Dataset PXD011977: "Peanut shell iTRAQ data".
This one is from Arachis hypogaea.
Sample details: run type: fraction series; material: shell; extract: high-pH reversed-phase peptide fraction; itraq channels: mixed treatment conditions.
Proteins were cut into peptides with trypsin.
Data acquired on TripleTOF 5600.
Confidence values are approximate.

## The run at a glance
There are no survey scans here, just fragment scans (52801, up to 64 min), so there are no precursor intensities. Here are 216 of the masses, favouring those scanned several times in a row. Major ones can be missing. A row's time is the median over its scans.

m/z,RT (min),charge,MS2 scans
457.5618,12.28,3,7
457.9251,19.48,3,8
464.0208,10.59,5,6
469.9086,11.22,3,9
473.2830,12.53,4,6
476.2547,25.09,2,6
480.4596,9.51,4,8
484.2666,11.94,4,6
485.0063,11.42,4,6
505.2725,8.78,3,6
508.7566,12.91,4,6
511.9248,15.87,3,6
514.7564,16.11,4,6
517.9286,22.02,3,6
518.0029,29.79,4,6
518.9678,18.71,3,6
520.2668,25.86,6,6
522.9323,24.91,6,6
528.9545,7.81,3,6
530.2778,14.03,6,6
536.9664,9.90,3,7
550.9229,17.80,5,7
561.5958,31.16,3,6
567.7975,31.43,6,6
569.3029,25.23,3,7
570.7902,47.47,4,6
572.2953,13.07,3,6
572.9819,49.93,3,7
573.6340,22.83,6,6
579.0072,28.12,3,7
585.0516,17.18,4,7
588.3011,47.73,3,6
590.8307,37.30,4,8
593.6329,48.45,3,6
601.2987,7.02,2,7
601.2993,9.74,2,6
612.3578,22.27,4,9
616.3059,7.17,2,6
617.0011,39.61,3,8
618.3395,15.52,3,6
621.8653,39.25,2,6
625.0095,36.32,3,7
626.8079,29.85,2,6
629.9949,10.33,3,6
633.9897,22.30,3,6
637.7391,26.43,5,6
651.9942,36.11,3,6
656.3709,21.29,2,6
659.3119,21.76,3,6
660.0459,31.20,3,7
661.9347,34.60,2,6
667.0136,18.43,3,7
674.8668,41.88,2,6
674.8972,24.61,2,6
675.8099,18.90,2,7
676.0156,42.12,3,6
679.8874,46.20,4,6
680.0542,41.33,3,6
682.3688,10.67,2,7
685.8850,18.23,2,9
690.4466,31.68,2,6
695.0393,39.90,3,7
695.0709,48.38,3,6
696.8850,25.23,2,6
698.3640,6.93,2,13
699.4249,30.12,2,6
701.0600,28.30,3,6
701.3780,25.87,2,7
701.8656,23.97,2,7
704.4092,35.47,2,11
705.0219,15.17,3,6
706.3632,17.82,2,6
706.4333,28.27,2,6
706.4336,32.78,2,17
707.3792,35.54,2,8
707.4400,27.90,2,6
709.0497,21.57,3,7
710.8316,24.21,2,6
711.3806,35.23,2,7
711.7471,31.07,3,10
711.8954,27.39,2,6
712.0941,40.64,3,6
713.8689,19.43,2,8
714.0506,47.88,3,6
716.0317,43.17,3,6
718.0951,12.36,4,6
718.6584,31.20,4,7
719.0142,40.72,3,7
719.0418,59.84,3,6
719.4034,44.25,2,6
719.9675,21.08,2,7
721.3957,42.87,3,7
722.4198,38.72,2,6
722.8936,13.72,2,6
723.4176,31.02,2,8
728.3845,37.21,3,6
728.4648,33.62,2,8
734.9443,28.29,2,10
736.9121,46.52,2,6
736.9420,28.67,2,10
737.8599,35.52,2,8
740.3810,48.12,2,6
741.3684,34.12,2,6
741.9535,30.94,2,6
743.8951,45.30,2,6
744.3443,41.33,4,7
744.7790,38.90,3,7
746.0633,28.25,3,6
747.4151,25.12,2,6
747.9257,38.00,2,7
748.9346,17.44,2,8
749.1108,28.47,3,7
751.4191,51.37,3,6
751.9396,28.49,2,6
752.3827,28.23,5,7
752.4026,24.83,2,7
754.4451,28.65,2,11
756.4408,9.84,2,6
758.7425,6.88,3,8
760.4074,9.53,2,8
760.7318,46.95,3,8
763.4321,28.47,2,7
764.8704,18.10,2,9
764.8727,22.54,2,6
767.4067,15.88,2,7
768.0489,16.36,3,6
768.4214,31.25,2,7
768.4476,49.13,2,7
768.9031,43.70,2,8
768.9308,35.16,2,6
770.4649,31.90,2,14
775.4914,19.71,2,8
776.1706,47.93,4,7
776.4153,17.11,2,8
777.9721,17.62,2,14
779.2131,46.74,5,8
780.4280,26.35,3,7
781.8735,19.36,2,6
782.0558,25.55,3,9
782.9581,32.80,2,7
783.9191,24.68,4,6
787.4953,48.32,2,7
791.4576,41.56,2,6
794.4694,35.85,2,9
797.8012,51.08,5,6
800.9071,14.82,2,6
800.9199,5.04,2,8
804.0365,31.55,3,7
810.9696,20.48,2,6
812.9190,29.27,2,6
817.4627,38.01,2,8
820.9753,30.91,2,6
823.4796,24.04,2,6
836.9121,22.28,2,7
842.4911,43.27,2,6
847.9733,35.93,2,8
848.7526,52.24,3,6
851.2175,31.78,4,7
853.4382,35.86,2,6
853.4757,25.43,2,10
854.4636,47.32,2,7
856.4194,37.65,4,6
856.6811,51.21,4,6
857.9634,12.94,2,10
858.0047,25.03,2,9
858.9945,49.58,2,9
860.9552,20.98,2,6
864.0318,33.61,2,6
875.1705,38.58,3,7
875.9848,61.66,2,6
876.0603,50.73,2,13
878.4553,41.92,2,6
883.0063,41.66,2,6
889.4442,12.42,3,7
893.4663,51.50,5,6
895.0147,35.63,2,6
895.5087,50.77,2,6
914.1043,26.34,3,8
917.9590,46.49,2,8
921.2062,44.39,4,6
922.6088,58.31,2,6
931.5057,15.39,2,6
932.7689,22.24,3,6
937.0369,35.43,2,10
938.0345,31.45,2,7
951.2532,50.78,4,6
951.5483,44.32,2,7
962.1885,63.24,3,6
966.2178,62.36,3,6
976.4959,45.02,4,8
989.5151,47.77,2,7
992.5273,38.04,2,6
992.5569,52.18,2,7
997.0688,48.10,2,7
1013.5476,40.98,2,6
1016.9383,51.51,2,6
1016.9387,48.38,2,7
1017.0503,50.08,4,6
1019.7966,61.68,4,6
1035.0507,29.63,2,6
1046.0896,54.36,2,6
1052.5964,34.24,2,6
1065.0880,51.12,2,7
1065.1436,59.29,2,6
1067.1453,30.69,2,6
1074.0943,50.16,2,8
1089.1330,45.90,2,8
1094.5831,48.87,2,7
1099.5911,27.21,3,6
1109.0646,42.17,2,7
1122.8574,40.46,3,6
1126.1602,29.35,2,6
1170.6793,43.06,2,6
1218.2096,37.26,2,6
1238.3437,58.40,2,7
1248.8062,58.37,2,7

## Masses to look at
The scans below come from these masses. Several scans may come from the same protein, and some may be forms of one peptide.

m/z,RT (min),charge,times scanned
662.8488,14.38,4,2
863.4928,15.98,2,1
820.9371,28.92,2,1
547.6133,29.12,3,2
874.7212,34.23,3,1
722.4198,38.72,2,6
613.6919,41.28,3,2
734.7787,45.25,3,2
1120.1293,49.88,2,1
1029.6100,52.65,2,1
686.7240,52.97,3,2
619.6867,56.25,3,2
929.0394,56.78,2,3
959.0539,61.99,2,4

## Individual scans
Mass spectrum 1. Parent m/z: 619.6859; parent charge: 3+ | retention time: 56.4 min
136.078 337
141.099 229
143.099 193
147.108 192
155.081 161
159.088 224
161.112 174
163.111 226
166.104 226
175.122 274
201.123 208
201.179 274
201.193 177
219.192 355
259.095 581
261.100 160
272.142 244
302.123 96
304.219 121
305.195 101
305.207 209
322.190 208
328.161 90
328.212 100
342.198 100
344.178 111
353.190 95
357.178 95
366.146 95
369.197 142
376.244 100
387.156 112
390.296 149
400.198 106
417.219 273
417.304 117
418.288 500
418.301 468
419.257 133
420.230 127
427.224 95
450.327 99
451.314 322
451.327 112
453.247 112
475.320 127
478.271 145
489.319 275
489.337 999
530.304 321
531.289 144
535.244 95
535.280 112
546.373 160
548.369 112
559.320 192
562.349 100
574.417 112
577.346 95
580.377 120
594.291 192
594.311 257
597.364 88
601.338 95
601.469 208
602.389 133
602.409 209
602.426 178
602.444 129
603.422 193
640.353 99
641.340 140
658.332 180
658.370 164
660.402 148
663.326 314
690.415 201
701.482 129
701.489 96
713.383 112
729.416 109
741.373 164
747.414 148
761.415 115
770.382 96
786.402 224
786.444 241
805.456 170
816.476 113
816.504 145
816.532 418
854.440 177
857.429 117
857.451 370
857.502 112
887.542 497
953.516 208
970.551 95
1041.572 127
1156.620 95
Putative peptide: (itraq8)-IALVDALAQQIQNR
Est. probability: 99%
Alternatives: -
Fragment ions:
- y1, 175.122
- int(AQQ), 328.161
- a1, 390.296
- y3-NH3, 400.198
- y3, 417.219
- b1, 418.301
- b2, 489.337
- y4, 530.304
- a3, 574.417
- b3, 602.426
- y5-NH3, 641.340
- y5, 658.370
- b4, 701.489
- b5, 816.504
- y7, 857.451
- b6, 887.542
- y8-NH3, 953.516
- y8, 970.551
- y9, 1041.572
- y10, 1156.620

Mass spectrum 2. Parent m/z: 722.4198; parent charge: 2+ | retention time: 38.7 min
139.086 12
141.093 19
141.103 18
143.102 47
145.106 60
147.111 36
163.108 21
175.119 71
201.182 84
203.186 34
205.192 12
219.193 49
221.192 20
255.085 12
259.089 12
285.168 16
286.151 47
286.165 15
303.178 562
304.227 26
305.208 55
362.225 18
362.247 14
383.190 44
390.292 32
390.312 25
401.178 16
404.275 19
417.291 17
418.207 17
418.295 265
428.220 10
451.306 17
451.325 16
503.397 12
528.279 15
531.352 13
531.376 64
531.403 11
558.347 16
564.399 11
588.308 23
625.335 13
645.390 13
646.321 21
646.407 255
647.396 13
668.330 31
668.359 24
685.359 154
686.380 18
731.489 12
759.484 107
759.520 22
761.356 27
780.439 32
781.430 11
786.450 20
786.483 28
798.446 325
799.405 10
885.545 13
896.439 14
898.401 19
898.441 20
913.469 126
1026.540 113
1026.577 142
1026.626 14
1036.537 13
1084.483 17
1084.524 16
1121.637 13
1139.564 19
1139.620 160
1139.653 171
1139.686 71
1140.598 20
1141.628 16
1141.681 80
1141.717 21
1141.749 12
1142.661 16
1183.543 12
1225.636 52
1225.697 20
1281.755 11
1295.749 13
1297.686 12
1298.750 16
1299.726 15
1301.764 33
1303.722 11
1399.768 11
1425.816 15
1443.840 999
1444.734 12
Putative peptide: (itraq8)-LLDLPGLDQR
Est. probability: 65%
Alternatives: (itraq8)-LIDLPGLDQR [35%]
The I/L forms fit the peaks equally well.
Fragment ions (first sequence):
- y1, 175.119
- y2-H2O, 285.168
- y2-NH3, 286.151
- y2, 303.178
- int(DLPG), 383.190
- y3-NH3, 401.178
- y3, 418.207
- b1, 418.295
- b2, 531.376
- y5, 588.308
- b3, 646.407
- y6-NH3, 668.330
- y6, 685.359
- b4, 759.484
- y7-H2O, 780.439
- y7-NH3, 781.430
- y7, 798.446
- y8-NH3, 896.439
- y8, 913.469
- y9, 1026.540
- b8, 1141.681
- parent, 1443.840

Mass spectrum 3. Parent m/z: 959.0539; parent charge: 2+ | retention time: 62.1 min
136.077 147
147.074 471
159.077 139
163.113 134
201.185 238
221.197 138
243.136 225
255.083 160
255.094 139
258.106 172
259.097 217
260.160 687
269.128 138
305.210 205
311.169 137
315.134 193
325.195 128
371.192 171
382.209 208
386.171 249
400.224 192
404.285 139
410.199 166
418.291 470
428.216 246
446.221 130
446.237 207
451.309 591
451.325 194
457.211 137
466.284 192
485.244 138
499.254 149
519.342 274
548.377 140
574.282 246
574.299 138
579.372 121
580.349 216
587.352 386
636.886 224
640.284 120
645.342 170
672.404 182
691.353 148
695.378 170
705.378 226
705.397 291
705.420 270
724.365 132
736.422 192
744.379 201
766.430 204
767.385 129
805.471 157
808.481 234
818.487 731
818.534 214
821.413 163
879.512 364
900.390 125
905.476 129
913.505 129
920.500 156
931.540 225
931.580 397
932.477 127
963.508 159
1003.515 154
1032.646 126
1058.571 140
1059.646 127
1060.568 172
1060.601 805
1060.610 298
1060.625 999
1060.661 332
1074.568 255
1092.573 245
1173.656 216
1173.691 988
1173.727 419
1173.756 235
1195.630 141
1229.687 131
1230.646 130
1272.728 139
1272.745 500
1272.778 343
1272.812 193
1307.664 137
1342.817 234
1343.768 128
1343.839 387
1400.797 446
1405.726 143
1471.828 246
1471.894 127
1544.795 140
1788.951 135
Putative peptide: (itraq8)-ITGEILEIVAGAN(deam)ALQ
Est. probability: 80%
Alternatives: (itraq8)-ITGEILEIVAGANALQ at M+1 [15%]
The 1 Da shift has two readings: isotope or deamidation.
Fragment ions (first sequence):
- y1, 147.074
- y2-NH3, 243.136
- int(AN(deam)A), 258.106
- y2, 260.160
- cleaved tag, 305.210
- int(AN(deam)AL), 371.192
- b1, 418.291
- y4, 446.221
- b2, 519.342
- a3, 548.377
- y6, 574.282
- b4, 705.397
- y8, 744.379
- b5, 818.487
- b6, 931.580
- b7, 1060.625
- b8, 1173.691
- y12-NH3, 1195.630
- b9, 1272.778
- b11, 1400.797
- b12, 1471.894

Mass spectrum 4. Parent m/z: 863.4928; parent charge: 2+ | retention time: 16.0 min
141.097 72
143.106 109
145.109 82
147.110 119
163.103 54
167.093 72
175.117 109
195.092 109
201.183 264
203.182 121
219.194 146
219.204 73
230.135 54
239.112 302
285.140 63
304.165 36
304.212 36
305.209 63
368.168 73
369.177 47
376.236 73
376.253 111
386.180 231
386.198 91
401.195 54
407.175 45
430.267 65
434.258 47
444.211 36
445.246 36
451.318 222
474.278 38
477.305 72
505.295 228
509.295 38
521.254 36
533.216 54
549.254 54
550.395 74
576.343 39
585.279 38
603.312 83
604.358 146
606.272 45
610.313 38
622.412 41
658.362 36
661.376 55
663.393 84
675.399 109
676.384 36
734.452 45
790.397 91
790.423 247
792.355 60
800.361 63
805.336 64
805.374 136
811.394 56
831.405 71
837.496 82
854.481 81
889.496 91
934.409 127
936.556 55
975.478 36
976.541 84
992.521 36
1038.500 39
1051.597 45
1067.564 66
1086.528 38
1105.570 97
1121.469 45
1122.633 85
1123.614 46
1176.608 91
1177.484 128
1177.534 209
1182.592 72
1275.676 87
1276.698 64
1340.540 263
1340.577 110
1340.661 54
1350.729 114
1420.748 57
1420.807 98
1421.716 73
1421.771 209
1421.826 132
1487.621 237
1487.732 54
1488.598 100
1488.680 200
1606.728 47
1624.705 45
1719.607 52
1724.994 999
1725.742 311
Putative peptide: (itraq8)-AEVADVSEAVK(itraq8)
Est. probability: 99%
Alternatives: -
Fragment ions:
- b1, 376.253
- y1, 451.318
- a2, 477.305
- b2, 505.295
- y2, 550.395
- b3, 604.358
- b4, 675.399
- b5, 790.423
- y5, 837.496
- parent-H2O++, 854.481
- b6, 889.496
- y6, 936.556
- b7, 976.541
- y7, 1051.597
- b8, 1105.570
- y8, 1122.633
- b9, 1176.608
- b10, 1275.676
- y10, 1350.729

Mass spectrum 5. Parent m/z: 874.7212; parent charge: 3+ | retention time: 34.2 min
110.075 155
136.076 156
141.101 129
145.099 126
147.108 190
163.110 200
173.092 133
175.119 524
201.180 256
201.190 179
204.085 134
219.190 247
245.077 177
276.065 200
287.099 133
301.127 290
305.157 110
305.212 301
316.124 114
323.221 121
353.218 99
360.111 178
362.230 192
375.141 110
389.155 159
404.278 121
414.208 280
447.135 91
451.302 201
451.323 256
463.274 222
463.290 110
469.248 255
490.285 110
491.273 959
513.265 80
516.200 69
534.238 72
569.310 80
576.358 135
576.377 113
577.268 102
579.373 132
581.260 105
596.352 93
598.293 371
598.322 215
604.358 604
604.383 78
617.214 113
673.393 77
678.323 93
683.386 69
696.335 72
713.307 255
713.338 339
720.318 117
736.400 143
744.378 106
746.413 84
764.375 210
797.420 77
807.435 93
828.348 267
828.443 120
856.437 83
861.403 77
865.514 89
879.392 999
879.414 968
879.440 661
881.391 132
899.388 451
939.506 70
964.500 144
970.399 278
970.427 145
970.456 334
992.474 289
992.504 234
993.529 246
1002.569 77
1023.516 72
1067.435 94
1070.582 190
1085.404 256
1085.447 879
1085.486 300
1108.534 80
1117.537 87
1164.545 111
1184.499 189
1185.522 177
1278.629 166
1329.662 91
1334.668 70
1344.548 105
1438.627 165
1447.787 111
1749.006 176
Putative peptide: (itraq8)-GEIC(cam)DIN(deam)GNC(cam)VDAADDEFFR
Est. probability: 85%
Alternatives: -
Fragment ions:
- y1, 175.119
- int(N(deam)GN), 287.099
- y2-NH3, 305.157
- cleaved tag, 305.212
- b1, 362.230
- a2, 463.274
- y3, 469.248
- b2, 491.273
- a3, 576.358
- y4, 598.293
- b3, 604.358
- y5, 713.338
- y6, 828.348
- b5-H2O, 861.403
- b5, 879.414
- y7-H2O, 881.391
- y7, 899.388
- a6, 964.500
- y8, 970.427
- b6, 992.504
- y9-H2O, 1067.435
- y9, 1085.447
- b8, 1164.545
- y10, 1184.499
- y11, 1344.548
- b10, 1438.627

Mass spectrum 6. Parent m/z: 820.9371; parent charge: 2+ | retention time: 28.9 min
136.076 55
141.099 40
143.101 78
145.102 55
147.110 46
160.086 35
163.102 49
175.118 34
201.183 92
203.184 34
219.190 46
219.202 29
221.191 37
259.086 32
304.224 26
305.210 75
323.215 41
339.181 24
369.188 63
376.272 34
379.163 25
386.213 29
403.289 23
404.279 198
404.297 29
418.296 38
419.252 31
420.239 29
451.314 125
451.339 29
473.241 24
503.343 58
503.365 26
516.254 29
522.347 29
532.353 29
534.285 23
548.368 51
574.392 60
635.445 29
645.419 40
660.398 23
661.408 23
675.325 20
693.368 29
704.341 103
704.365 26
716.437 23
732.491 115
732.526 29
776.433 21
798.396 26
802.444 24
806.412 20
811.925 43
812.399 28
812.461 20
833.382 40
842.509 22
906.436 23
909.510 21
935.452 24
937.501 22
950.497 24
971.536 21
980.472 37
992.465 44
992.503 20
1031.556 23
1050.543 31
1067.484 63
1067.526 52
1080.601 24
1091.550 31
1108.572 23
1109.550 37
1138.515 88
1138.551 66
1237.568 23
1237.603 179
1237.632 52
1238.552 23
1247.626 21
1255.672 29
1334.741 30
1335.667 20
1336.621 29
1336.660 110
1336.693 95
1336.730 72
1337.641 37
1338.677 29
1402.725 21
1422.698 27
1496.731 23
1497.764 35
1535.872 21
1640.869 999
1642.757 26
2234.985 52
Putative peptide: (itraq8)-VVASFEGNFPNR
Est. probability: 99%
Alternatives: -
Fragment ions:
- y1, 175.118
- cleaved tag, 305.210
- y3-NH3, 369.188
- y3, 386.213
- b1, 404.279
- b2, 503.343
- y4-NH3, 516.254
- b3, 574.392
- b4, 661.408
- y6, 704.341
- parent-H2O++, 811.925
- y7, 833.382
- y8, 980.472
- y9, 1067.484
- b8-NH3, 1091.550
- b8, 1108.572
- y10, 1138.515
- y11, 1237.603
- b9-H2O, 1237.632
- b9, 1255.672
- b10-NH3, 1335.667
- parent, 1640.869

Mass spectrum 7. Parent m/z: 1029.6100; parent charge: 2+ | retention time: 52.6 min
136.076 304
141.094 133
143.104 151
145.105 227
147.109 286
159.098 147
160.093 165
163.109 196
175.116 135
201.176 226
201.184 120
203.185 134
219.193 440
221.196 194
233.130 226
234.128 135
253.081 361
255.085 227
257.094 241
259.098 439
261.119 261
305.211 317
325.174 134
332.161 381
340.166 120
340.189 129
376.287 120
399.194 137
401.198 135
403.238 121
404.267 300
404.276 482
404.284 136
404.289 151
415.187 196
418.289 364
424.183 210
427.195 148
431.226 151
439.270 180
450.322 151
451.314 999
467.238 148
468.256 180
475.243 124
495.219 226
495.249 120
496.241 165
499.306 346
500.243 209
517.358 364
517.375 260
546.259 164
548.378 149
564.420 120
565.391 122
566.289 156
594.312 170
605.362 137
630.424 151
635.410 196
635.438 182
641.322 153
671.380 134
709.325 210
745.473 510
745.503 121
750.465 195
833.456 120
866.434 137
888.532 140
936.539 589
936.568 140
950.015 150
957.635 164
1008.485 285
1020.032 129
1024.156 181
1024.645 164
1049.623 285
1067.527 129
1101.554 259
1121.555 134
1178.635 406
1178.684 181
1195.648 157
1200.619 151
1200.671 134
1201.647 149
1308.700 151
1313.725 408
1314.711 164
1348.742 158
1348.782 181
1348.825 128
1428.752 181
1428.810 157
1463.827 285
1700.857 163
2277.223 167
Putative peptide: (itraq8)-VLLDIVSASANATPGLGR
Est. probability: 90%
Alternatives: -
Fragment ions:
- y1, 175.116
- cleaved tag, 305.211
- a1, 376.287
- b1, 404.284
- y5, 499.306
- b2, 517.358
- y7, 671.380
- b4, 745.473
- b6, 957.635
- y12, 1101.554
- y13, 1200.619
- y14, 1313.725
- y15, 1428.752

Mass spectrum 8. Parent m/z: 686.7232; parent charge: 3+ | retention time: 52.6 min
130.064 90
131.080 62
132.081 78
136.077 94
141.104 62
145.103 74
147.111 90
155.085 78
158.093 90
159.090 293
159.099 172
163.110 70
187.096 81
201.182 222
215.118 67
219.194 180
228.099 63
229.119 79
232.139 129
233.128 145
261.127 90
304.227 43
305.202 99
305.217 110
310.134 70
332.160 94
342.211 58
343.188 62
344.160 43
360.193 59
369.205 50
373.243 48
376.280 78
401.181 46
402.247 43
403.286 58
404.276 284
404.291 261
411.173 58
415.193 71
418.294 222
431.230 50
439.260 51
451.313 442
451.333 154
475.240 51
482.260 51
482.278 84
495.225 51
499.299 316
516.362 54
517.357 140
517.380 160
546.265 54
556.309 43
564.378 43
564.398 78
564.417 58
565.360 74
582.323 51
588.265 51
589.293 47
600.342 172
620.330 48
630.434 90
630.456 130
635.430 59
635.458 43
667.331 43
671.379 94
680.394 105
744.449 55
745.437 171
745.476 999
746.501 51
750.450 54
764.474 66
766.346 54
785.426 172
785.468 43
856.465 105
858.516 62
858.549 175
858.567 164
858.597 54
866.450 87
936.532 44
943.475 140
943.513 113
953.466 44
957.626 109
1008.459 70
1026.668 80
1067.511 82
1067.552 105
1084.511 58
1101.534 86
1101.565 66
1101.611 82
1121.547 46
Same neutral mass as scan 7, in a different charge state and at about the same time. The peaks in common include that scan's b1, b2, b4, b6, y5, y7 and y12.
Putative peptide: (itraq8)-VLLDIVSASANATPGLGR
Est. probability: 99%
Alternatives: -
Fragment ions:
- y1-NH3, 158.093
- y2, 232.139
- a1, 376.280
- y4, 402.247
- b1, 404.276
- y5-NH3, 482.278
- y5, 499.299
- b2, 517.357
- y6, 600.342
- b3, 630.456
- y7, 671.379
- b4, 745.476
- y8, 785.426
- y9, 856.465
- b5, 858.567
- y10, 943.513
- b6, 957.626
- b7-H2O, 1026.668
- y12, 1101.565

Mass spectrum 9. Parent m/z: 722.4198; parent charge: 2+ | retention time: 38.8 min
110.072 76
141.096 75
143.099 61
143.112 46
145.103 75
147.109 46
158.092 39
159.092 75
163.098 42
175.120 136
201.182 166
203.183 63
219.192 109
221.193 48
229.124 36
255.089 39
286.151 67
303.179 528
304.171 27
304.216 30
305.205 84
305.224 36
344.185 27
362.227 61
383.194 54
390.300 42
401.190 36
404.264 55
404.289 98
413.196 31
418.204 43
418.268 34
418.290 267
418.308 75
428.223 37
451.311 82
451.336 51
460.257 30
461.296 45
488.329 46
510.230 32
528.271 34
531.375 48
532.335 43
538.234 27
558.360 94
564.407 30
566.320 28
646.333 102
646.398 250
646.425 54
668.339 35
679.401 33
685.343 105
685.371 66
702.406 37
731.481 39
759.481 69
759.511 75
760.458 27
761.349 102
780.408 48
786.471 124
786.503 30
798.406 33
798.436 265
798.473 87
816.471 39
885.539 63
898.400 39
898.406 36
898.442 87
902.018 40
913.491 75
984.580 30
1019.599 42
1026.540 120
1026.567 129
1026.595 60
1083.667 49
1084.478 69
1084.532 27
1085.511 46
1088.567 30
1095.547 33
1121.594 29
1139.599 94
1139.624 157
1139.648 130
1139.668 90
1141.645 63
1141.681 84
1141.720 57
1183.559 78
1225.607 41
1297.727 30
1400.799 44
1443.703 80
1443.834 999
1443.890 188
Putative peptide: (itraq8)-LLDLPGLDQR
Est. probability: 65%
Alternatives: (itraq8)-LIDLPGLDQR [35%]
The I/L forms fit the peaks equally well.
Fragment ions (first sequence):
- y1-NH3, 158.092
- y1, 175.120
- y2-NH3, 286.151
- y2, 303.179
- int(DLPG), 383.194
- a1, 390.300
- y3, 418.204
- b1, 418.290
- b2, 531.375
- b3, 646.398
- y6-NH3, 668.339
- y6, 685.371
- b4, 759.481
- y7, 798.436
- y8, 913.491
- y9, 1026.567
- b8, 1141.681
Looks chimeric with: (itraq8)-GPVIDVVVWHDGEVWR, charge 3, m/z 723.05; its peaks: b3 558.360, y5 646.333, b5 786.471, b6 885.539, b8 1083.667, y9 1183.559

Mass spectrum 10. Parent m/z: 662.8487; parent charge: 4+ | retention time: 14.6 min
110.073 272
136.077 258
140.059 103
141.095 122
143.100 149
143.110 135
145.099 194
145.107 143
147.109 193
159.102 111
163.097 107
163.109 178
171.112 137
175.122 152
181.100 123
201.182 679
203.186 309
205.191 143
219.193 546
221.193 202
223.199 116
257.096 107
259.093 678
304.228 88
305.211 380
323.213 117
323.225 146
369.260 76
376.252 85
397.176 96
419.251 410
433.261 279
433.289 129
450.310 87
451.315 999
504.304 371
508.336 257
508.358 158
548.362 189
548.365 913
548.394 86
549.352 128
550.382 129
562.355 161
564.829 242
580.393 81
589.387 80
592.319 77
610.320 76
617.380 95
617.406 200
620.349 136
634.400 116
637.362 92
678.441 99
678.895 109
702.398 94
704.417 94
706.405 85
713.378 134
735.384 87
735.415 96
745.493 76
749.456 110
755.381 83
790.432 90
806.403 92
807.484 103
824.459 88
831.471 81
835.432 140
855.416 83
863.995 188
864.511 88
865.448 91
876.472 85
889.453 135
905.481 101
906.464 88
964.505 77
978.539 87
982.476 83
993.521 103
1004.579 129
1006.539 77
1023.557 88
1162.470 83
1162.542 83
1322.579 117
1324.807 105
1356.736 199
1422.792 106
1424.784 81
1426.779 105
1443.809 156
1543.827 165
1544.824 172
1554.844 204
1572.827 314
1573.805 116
Putative peptide: (itraq8)-K(itraq8)FEDLDSEPTESNPK(itraq8)
Est. probability: 99%
Alternatives: -
Fragment ions:
- cleaved tag, 305.211
- b1++, 369.260
- y1, 451.315
- y2, 548.365
- b4++, 564.829
- b6++, 678.895
- y4, 749.456
- b9++, 835.432
- b6, 1356.736
- b7-NH3, 1426.779
- b7, 1443.809
- b8-H2O, 1554.844
- b8, 1572.827

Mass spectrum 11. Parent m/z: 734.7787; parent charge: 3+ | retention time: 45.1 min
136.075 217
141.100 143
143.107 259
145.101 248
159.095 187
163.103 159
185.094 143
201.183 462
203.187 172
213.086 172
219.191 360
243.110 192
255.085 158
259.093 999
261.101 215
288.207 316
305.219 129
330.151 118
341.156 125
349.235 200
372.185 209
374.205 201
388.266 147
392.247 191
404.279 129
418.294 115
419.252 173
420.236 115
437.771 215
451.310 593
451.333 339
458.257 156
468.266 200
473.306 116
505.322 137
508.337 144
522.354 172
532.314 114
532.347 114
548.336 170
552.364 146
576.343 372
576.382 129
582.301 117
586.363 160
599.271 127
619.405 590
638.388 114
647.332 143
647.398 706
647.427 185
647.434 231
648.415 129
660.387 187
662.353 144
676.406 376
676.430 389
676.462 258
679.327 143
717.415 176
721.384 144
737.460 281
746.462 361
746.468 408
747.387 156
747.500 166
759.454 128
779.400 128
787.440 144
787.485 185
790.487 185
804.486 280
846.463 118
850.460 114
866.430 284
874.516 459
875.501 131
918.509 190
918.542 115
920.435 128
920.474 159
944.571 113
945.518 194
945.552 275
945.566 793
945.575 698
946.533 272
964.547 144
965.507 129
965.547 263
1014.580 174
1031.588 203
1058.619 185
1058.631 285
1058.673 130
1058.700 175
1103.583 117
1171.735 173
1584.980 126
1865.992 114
Putative peptide: (itraq8)-SLAAVQALLLNQGPAK(itraq8)
Est. probability: 99%
Alternatives: -
Fragment ions:
- b1, 392.247
- y1, 451.310
- b2, 505.322
- y2, 522.354
- y3, 619.405
- b4, 647.398
- y4, 676.430
- b5, 746.468
- y5, 804.486
- b6, 874.516
- y6, 918.542
- b7, 945.566
- y7-NH3, 1014.580
- b8, 1058.631
- b9, 1171.735

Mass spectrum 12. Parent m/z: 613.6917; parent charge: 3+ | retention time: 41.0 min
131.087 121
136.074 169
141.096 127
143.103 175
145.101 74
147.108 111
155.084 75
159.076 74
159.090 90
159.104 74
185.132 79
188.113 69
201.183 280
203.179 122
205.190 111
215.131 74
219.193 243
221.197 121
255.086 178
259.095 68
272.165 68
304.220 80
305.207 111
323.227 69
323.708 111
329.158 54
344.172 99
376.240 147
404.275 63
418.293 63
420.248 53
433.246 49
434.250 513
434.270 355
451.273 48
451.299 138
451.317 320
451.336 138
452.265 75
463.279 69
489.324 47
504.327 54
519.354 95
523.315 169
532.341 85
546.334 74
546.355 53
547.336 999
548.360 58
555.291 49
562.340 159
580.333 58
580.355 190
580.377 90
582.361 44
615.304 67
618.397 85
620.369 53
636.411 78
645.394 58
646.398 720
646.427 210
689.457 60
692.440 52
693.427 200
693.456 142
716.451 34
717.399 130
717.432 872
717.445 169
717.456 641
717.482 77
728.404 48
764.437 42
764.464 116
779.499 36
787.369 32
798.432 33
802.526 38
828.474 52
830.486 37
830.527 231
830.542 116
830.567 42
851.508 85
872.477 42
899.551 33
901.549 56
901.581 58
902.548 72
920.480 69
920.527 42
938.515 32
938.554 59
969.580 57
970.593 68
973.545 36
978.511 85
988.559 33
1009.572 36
Putative peptide: (itraq8)-EIVAIASSALEK(itraq8)
Est. probability: 99%
Alternatives: -
Fragment ions:
- b1, 434.250
- y1, 451.317
- a2, 519.354
- b2, 547.336
- y2-H2O, 562.340
- y2, 580.355
- b3, 646.398
- y3, 693.456
- b4, 717.445
- a5, 802.526
- b5, 830.527
- y5, 851.508
- b6, 901.581
- y6-H2O, 920.527
- y6, 938.554
- b7-H2O, 970.593
- y7, 1009.572

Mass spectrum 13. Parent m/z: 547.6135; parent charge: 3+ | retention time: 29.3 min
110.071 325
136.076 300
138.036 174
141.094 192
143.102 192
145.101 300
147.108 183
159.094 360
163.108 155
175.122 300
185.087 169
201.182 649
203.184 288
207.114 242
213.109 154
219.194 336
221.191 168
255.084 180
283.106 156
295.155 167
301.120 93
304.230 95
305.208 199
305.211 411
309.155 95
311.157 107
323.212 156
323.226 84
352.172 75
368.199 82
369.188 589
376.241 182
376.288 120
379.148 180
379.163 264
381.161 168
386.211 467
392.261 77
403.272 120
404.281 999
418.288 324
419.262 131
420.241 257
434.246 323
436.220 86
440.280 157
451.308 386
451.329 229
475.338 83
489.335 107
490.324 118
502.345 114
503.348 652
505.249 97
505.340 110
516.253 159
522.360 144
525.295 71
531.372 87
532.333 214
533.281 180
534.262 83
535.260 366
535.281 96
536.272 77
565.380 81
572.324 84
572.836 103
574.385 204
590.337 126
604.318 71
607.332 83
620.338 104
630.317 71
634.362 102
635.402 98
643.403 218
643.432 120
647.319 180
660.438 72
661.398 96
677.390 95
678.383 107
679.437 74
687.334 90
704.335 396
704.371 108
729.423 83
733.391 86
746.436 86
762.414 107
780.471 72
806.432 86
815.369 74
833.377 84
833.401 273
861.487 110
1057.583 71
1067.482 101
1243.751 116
Same neutral mass as scan 6, in a different charge state and at about the same time. Shared peaks include that scan's b1, b2, b3, y1, y3, y6, y7 and y9.
Putative peptide: (itraq8)-VVASFEGNFPNR
Est. probability: 99%
Alternatives: -
Fragment ions:
- y1, 175.122
- cleaved tag, 305.211
- y3-NH3, 369.188
- a1, 376.288
- y3, 386.211
- b1, 404.281
- b2, 503.348
- y4-NH3, 516.253
- y4, 533.281
- b3, 574.385
- b4-H2O, 643.403
- y5, 647.319
- y6-NH3, 687.334
- y6, 704.335
- y7-H2O, 815.369
- y7, 833.401
- y9, 1067.482

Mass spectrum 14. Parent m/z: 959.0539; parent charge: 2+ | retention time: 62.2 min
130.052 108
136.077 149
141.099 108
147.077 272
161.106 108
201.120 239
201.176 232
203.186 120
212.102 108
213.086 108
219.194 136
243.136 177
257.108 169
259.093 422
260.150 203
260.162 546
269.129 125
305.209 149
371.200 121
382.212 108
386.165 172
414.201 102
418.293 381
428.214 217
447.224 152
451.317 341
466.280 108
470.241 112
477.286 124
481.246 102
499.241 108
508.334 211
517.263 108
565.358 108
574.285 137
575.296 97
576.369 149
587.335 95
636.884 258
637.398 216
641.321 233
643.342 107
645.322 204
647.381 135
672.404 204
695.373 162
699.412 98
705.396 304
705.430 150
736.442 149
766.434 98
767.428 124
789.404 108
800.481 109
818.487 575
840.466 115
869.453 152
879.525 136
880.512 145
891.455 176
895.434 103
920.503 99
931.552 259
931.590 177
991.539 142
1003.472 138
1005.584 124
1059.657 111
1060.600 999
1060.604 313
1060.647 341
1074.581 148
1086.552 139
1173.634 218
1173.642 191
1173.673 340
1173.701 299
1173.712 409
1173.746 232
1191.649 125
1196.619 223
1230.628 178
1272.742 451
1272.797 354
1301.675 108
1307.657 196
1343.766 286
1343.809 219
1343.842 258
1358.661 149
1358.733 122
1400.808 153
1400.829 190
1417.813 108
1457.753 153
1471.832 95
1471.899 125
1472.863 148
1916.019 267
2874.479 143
Putative peptide: (itraq8)-ITGEILEIVAGAN(deam)ALQ
Est. probability: 80%
Alternatives: -
Fragment ions:
- y1-NH3, 130.052
- y1, 147.077
- y2-NH3, 243.136
- y2, 260.162
- b1, 418.293
- y4-H2O, 428.214
- y5, 517.263
- y6, 574.285
- b3, 576.369
- y7, 645.322
- b4, 705.396
- b5-H2O, 800.481
- b5, 818.487
- b6, 931.590
- b7, 1060.604
- b8, 1173.701
- b9, 1272.797
- b10, 1343.809
- b11, 1400.829

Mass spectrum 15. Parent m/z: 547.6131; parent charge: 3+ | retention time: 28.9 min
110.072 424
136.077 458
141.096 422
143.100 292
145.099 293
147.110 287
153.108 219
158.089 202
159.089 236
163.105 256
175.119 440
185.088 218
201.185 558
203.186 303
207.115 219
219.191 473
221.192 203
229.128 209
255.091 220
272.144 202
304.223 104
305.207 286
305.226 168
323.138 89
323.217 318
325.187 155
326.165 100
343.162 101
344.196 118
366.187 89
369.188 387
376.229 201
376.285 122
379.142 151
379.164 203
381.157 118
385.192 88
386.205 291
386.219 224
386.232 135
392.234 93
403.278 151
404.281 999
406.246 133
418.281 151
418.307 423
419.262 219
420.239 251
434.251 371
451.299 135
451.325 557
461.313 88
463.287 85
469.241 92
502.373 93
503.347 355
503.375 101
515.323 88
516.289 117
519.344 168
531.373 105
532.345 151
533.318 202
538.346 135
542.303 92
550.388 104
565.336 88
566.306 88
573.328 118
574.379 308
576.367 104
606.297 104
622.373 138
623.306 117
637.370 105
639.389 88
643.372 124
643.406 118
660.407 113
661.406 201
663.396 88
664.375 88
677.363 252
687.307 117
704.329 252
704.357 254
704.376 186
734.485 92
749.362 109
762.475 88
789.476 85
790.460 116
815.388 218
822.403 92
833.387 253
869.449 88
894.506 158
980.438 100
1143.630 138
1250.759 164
The same precursor as scan 13 and at about the same time. Shared peaks include scan 13's b1, b2, b3, y1, y3 and y7.
Putative peptide: (itraq8)-VVASFEGNFPNR
Est. probability: 99%
Alternatives: -
Fragment ions:
- y1, 175.119
- y3-NH3, 369.188
- a1, 376.285
- y3, 386.219
- b1, 404.281
- b2, 503.347
- b3, 574.379
- b4-H2O, 643.406
- b4, 661.406
- y6, 704.357
- y7-H2O, 815.388
- y7, 833.387

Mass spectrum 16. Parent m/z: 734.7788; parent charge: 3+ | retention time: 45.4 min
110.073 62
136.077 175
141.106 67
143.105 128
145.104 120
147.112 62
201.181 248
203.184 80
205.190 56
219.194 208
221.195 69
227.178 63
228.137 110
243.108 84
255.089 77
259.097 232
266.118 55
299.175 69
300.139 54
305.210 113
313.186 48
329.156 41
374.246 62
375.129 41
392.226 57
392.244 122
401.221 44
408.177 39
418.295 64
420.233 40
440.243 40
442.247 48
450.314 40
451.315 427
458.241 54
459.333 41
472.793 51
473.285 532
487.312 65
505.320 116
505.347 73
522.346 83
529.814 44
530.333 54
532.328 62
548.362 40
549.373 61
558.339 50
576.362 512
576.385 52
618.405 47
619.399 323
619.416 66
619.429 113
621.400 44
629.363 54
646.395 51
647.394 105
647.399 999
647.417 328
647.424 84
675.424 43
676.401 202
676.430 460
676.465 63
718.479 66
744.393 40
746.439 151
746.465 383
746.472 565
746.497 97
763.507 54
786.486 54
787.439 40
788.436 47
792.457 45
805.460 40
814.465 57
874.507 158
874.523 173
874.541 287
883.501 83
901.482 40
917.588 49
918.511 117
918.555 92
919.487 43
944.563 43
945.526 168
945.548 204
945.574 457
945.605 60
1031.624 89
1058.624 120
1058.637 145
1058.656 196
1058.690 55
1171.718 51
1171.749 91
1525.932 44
The same precursor as scan 11 and at about the same time. Recurring here: that scan's b5, b6, b7, b9, y1, y2, y3 and y4.
Putative peptide: (itraq8)-SLAAVQALLLNQGPAK(itraq8)
Est. probability: 99%
Alternatives: -
Fragment ions:
- int(QAL), 313.186
- b1, 392.244
- y1, 451.315
- b2-H2O, 487.312
- b2, 505.320
- y2, 522.346
- a3, 548.362
- b3, 576.362
- y3, 619.416
- b4, 647.399
- y4, 676.430
- a5, 718.479
- b5, 746.472
- b6, 874.523
- b7, 945.574
- y7, 1031.624
- b8, 1058.656
- b9, 1171.749

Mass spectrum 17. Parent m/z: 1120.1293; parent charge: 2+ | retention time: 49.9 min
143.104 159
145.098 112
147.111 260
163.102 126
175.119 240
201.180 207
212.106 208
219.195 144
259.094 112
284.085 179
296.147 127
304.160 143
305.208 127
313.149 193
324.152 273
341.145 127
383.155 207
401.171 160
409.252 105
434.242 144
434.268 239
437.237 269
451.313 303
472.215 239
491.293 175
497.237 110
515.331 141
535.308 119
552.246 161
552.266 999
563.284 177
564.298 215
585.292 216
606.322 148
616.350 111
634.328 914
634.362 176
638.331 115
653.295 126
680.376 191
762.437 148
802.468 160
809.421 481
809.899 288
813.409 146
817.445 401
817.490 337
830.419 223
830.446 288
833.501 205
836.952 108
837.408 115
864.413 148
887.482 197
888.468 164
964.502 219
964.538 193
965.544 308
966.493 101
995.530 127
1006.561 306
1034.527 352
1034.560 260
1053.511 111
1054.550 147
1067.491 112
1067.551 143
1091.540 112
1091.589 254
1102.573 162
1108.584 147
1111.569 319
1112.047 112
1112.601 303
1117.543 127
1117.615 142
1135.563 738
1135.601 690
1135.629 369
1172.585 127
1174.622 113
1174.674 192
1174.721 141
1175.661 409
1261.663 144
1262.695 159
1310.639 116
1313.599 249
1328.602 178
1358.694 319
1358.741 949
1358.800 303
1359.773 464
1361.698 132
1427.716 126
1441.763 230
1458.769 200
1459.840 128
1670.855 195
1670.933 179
Putative peptide: no confident match

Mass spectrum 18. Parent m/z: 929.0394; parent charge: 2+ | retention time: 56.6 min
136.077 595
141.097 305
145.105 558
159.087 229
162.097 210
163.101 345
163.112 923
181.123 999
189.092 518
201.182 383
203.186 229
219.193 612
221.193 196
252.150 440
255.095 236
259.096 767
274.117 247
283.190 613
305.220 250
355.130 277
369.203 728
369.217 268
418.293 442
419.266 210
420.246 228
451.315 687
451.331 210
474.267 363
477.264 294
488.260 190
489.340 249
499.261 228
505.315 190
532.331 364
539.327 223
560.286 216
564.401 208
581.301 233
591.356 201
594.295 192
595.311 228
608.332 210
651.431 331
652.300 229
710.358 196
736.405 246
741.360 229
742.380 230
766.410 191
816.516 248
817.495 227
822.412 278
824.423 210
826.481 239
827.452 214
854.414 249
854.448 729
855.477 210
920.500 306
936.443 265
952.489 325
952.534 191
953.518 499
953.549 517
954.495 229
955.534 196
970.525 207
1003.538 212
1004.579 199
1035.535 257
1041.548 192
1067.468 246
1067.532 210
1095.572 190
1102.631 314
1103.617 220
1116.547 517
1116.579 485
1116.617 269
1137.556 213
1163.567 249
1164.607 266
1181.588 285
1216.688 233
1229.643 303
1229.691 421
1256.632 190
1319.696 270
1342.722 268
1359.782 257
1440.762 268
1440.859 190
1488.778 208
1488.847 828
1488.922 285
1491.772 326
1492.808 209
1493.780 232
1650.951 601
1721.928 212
The same neutral mass as scan 1, at another charge and at about the same time. Recurring here: scan 1's b1, b2 and b5.
Putative peptide: (itraq8)-IALVDALAQQIQNR
Est. probability: 55%
Alternatives: -
Fragment ions:
- b1, 418.293
- y8-NH3++, 477.264
- b2, 489.340
- b5, 816.516
- y8-NH3, 953.518
- y8, 970.525
- b11, 1440.859

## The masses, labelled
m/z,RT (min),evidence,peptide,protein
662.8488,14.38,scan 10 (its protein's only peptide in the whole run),(itraq8)-K(itraq8)FEDLDSEPTESNPK(itraq8),K Homology domain-containing protein (A0A445D6N7) (rests on one peptide)
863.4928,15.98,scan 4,(itraq8)-AEVADVSEAVK(itraq8),a variant or close relative of Pyruvate kinase (A0A445BII9)
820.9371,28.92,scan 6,(itraq8)-VVASFEGNFPNR,a variant or close relative of dynamin GTPase (A0A445C0J8)
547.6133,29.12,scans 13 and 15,(itraq8)-VVASFEGNFPNR,a variant or close relative of dynamin GTPase (A0A445C0J8)
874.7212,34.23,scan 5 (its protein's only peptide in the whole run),(itraq8)-GEIC(cam)DIN(deam)GNC(cam)VDAADDEFFR,F-ATPase gamma subunit (A0A445DJL9) (rests on one peptide)
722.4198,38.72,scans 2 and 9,(itraq8)-LLDLPGLDQR (I or L uncertain),dynamin GTPase (A0A445C0J8)
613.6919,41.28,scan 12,(itraq8)-EIVAIASSALEK(itraq8),a variant or close relative of dynamin GTPase (A0A445C0J8)
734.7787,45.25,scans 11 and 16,(itraq8)-SLAAVQALLLNQGPAK(itraq8),dynamin GTPase (A0A445C0J8)
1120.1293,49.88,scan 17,unlabelled,-
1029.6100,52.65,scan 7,(itraq8)-VLLDIVSASANATPGLGR,dynamin GTPase (A0A445C0J8)
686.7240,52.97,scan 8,(itraq8)-VLLDIVSASANATPGLGR,dynamin GTPase (A0A445C0J8)
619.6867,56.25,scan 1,(itraq8)-IALVDALAQQIQNR,dynamin GTPase (A0A445C0J8)
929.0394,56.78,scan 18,(itraq8)-IALVDALAQQIQNR (uncertain),"dynamin GTPase (A0A445C0J8), if the peptide is right"
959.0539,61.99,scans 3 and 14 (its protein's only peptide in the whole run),(itraq8)-ITGEILEIVAGAN(deam)ALQ (uncertain),F-ATPase gamma subunit (A0A445DJL9) (rests on one peptide)

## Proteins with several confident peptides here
- Scans 1, 2, 6, 7, 8, 9, 11, 12, 13, 15 and 16: 6 peptides of dynamin GTPase (Ahy_A08g040720, A0A445C0J8) or of its close relatives. Scan 18 may belong here too.
- Scans 3 and 5: 2 peptides of F-ATPase gamma subunit (Ahy_A04g021217, A0A445DJL9). These scans cover residues 348-367 and 460-475 of its 475 residues. Scan 14 may belong here too.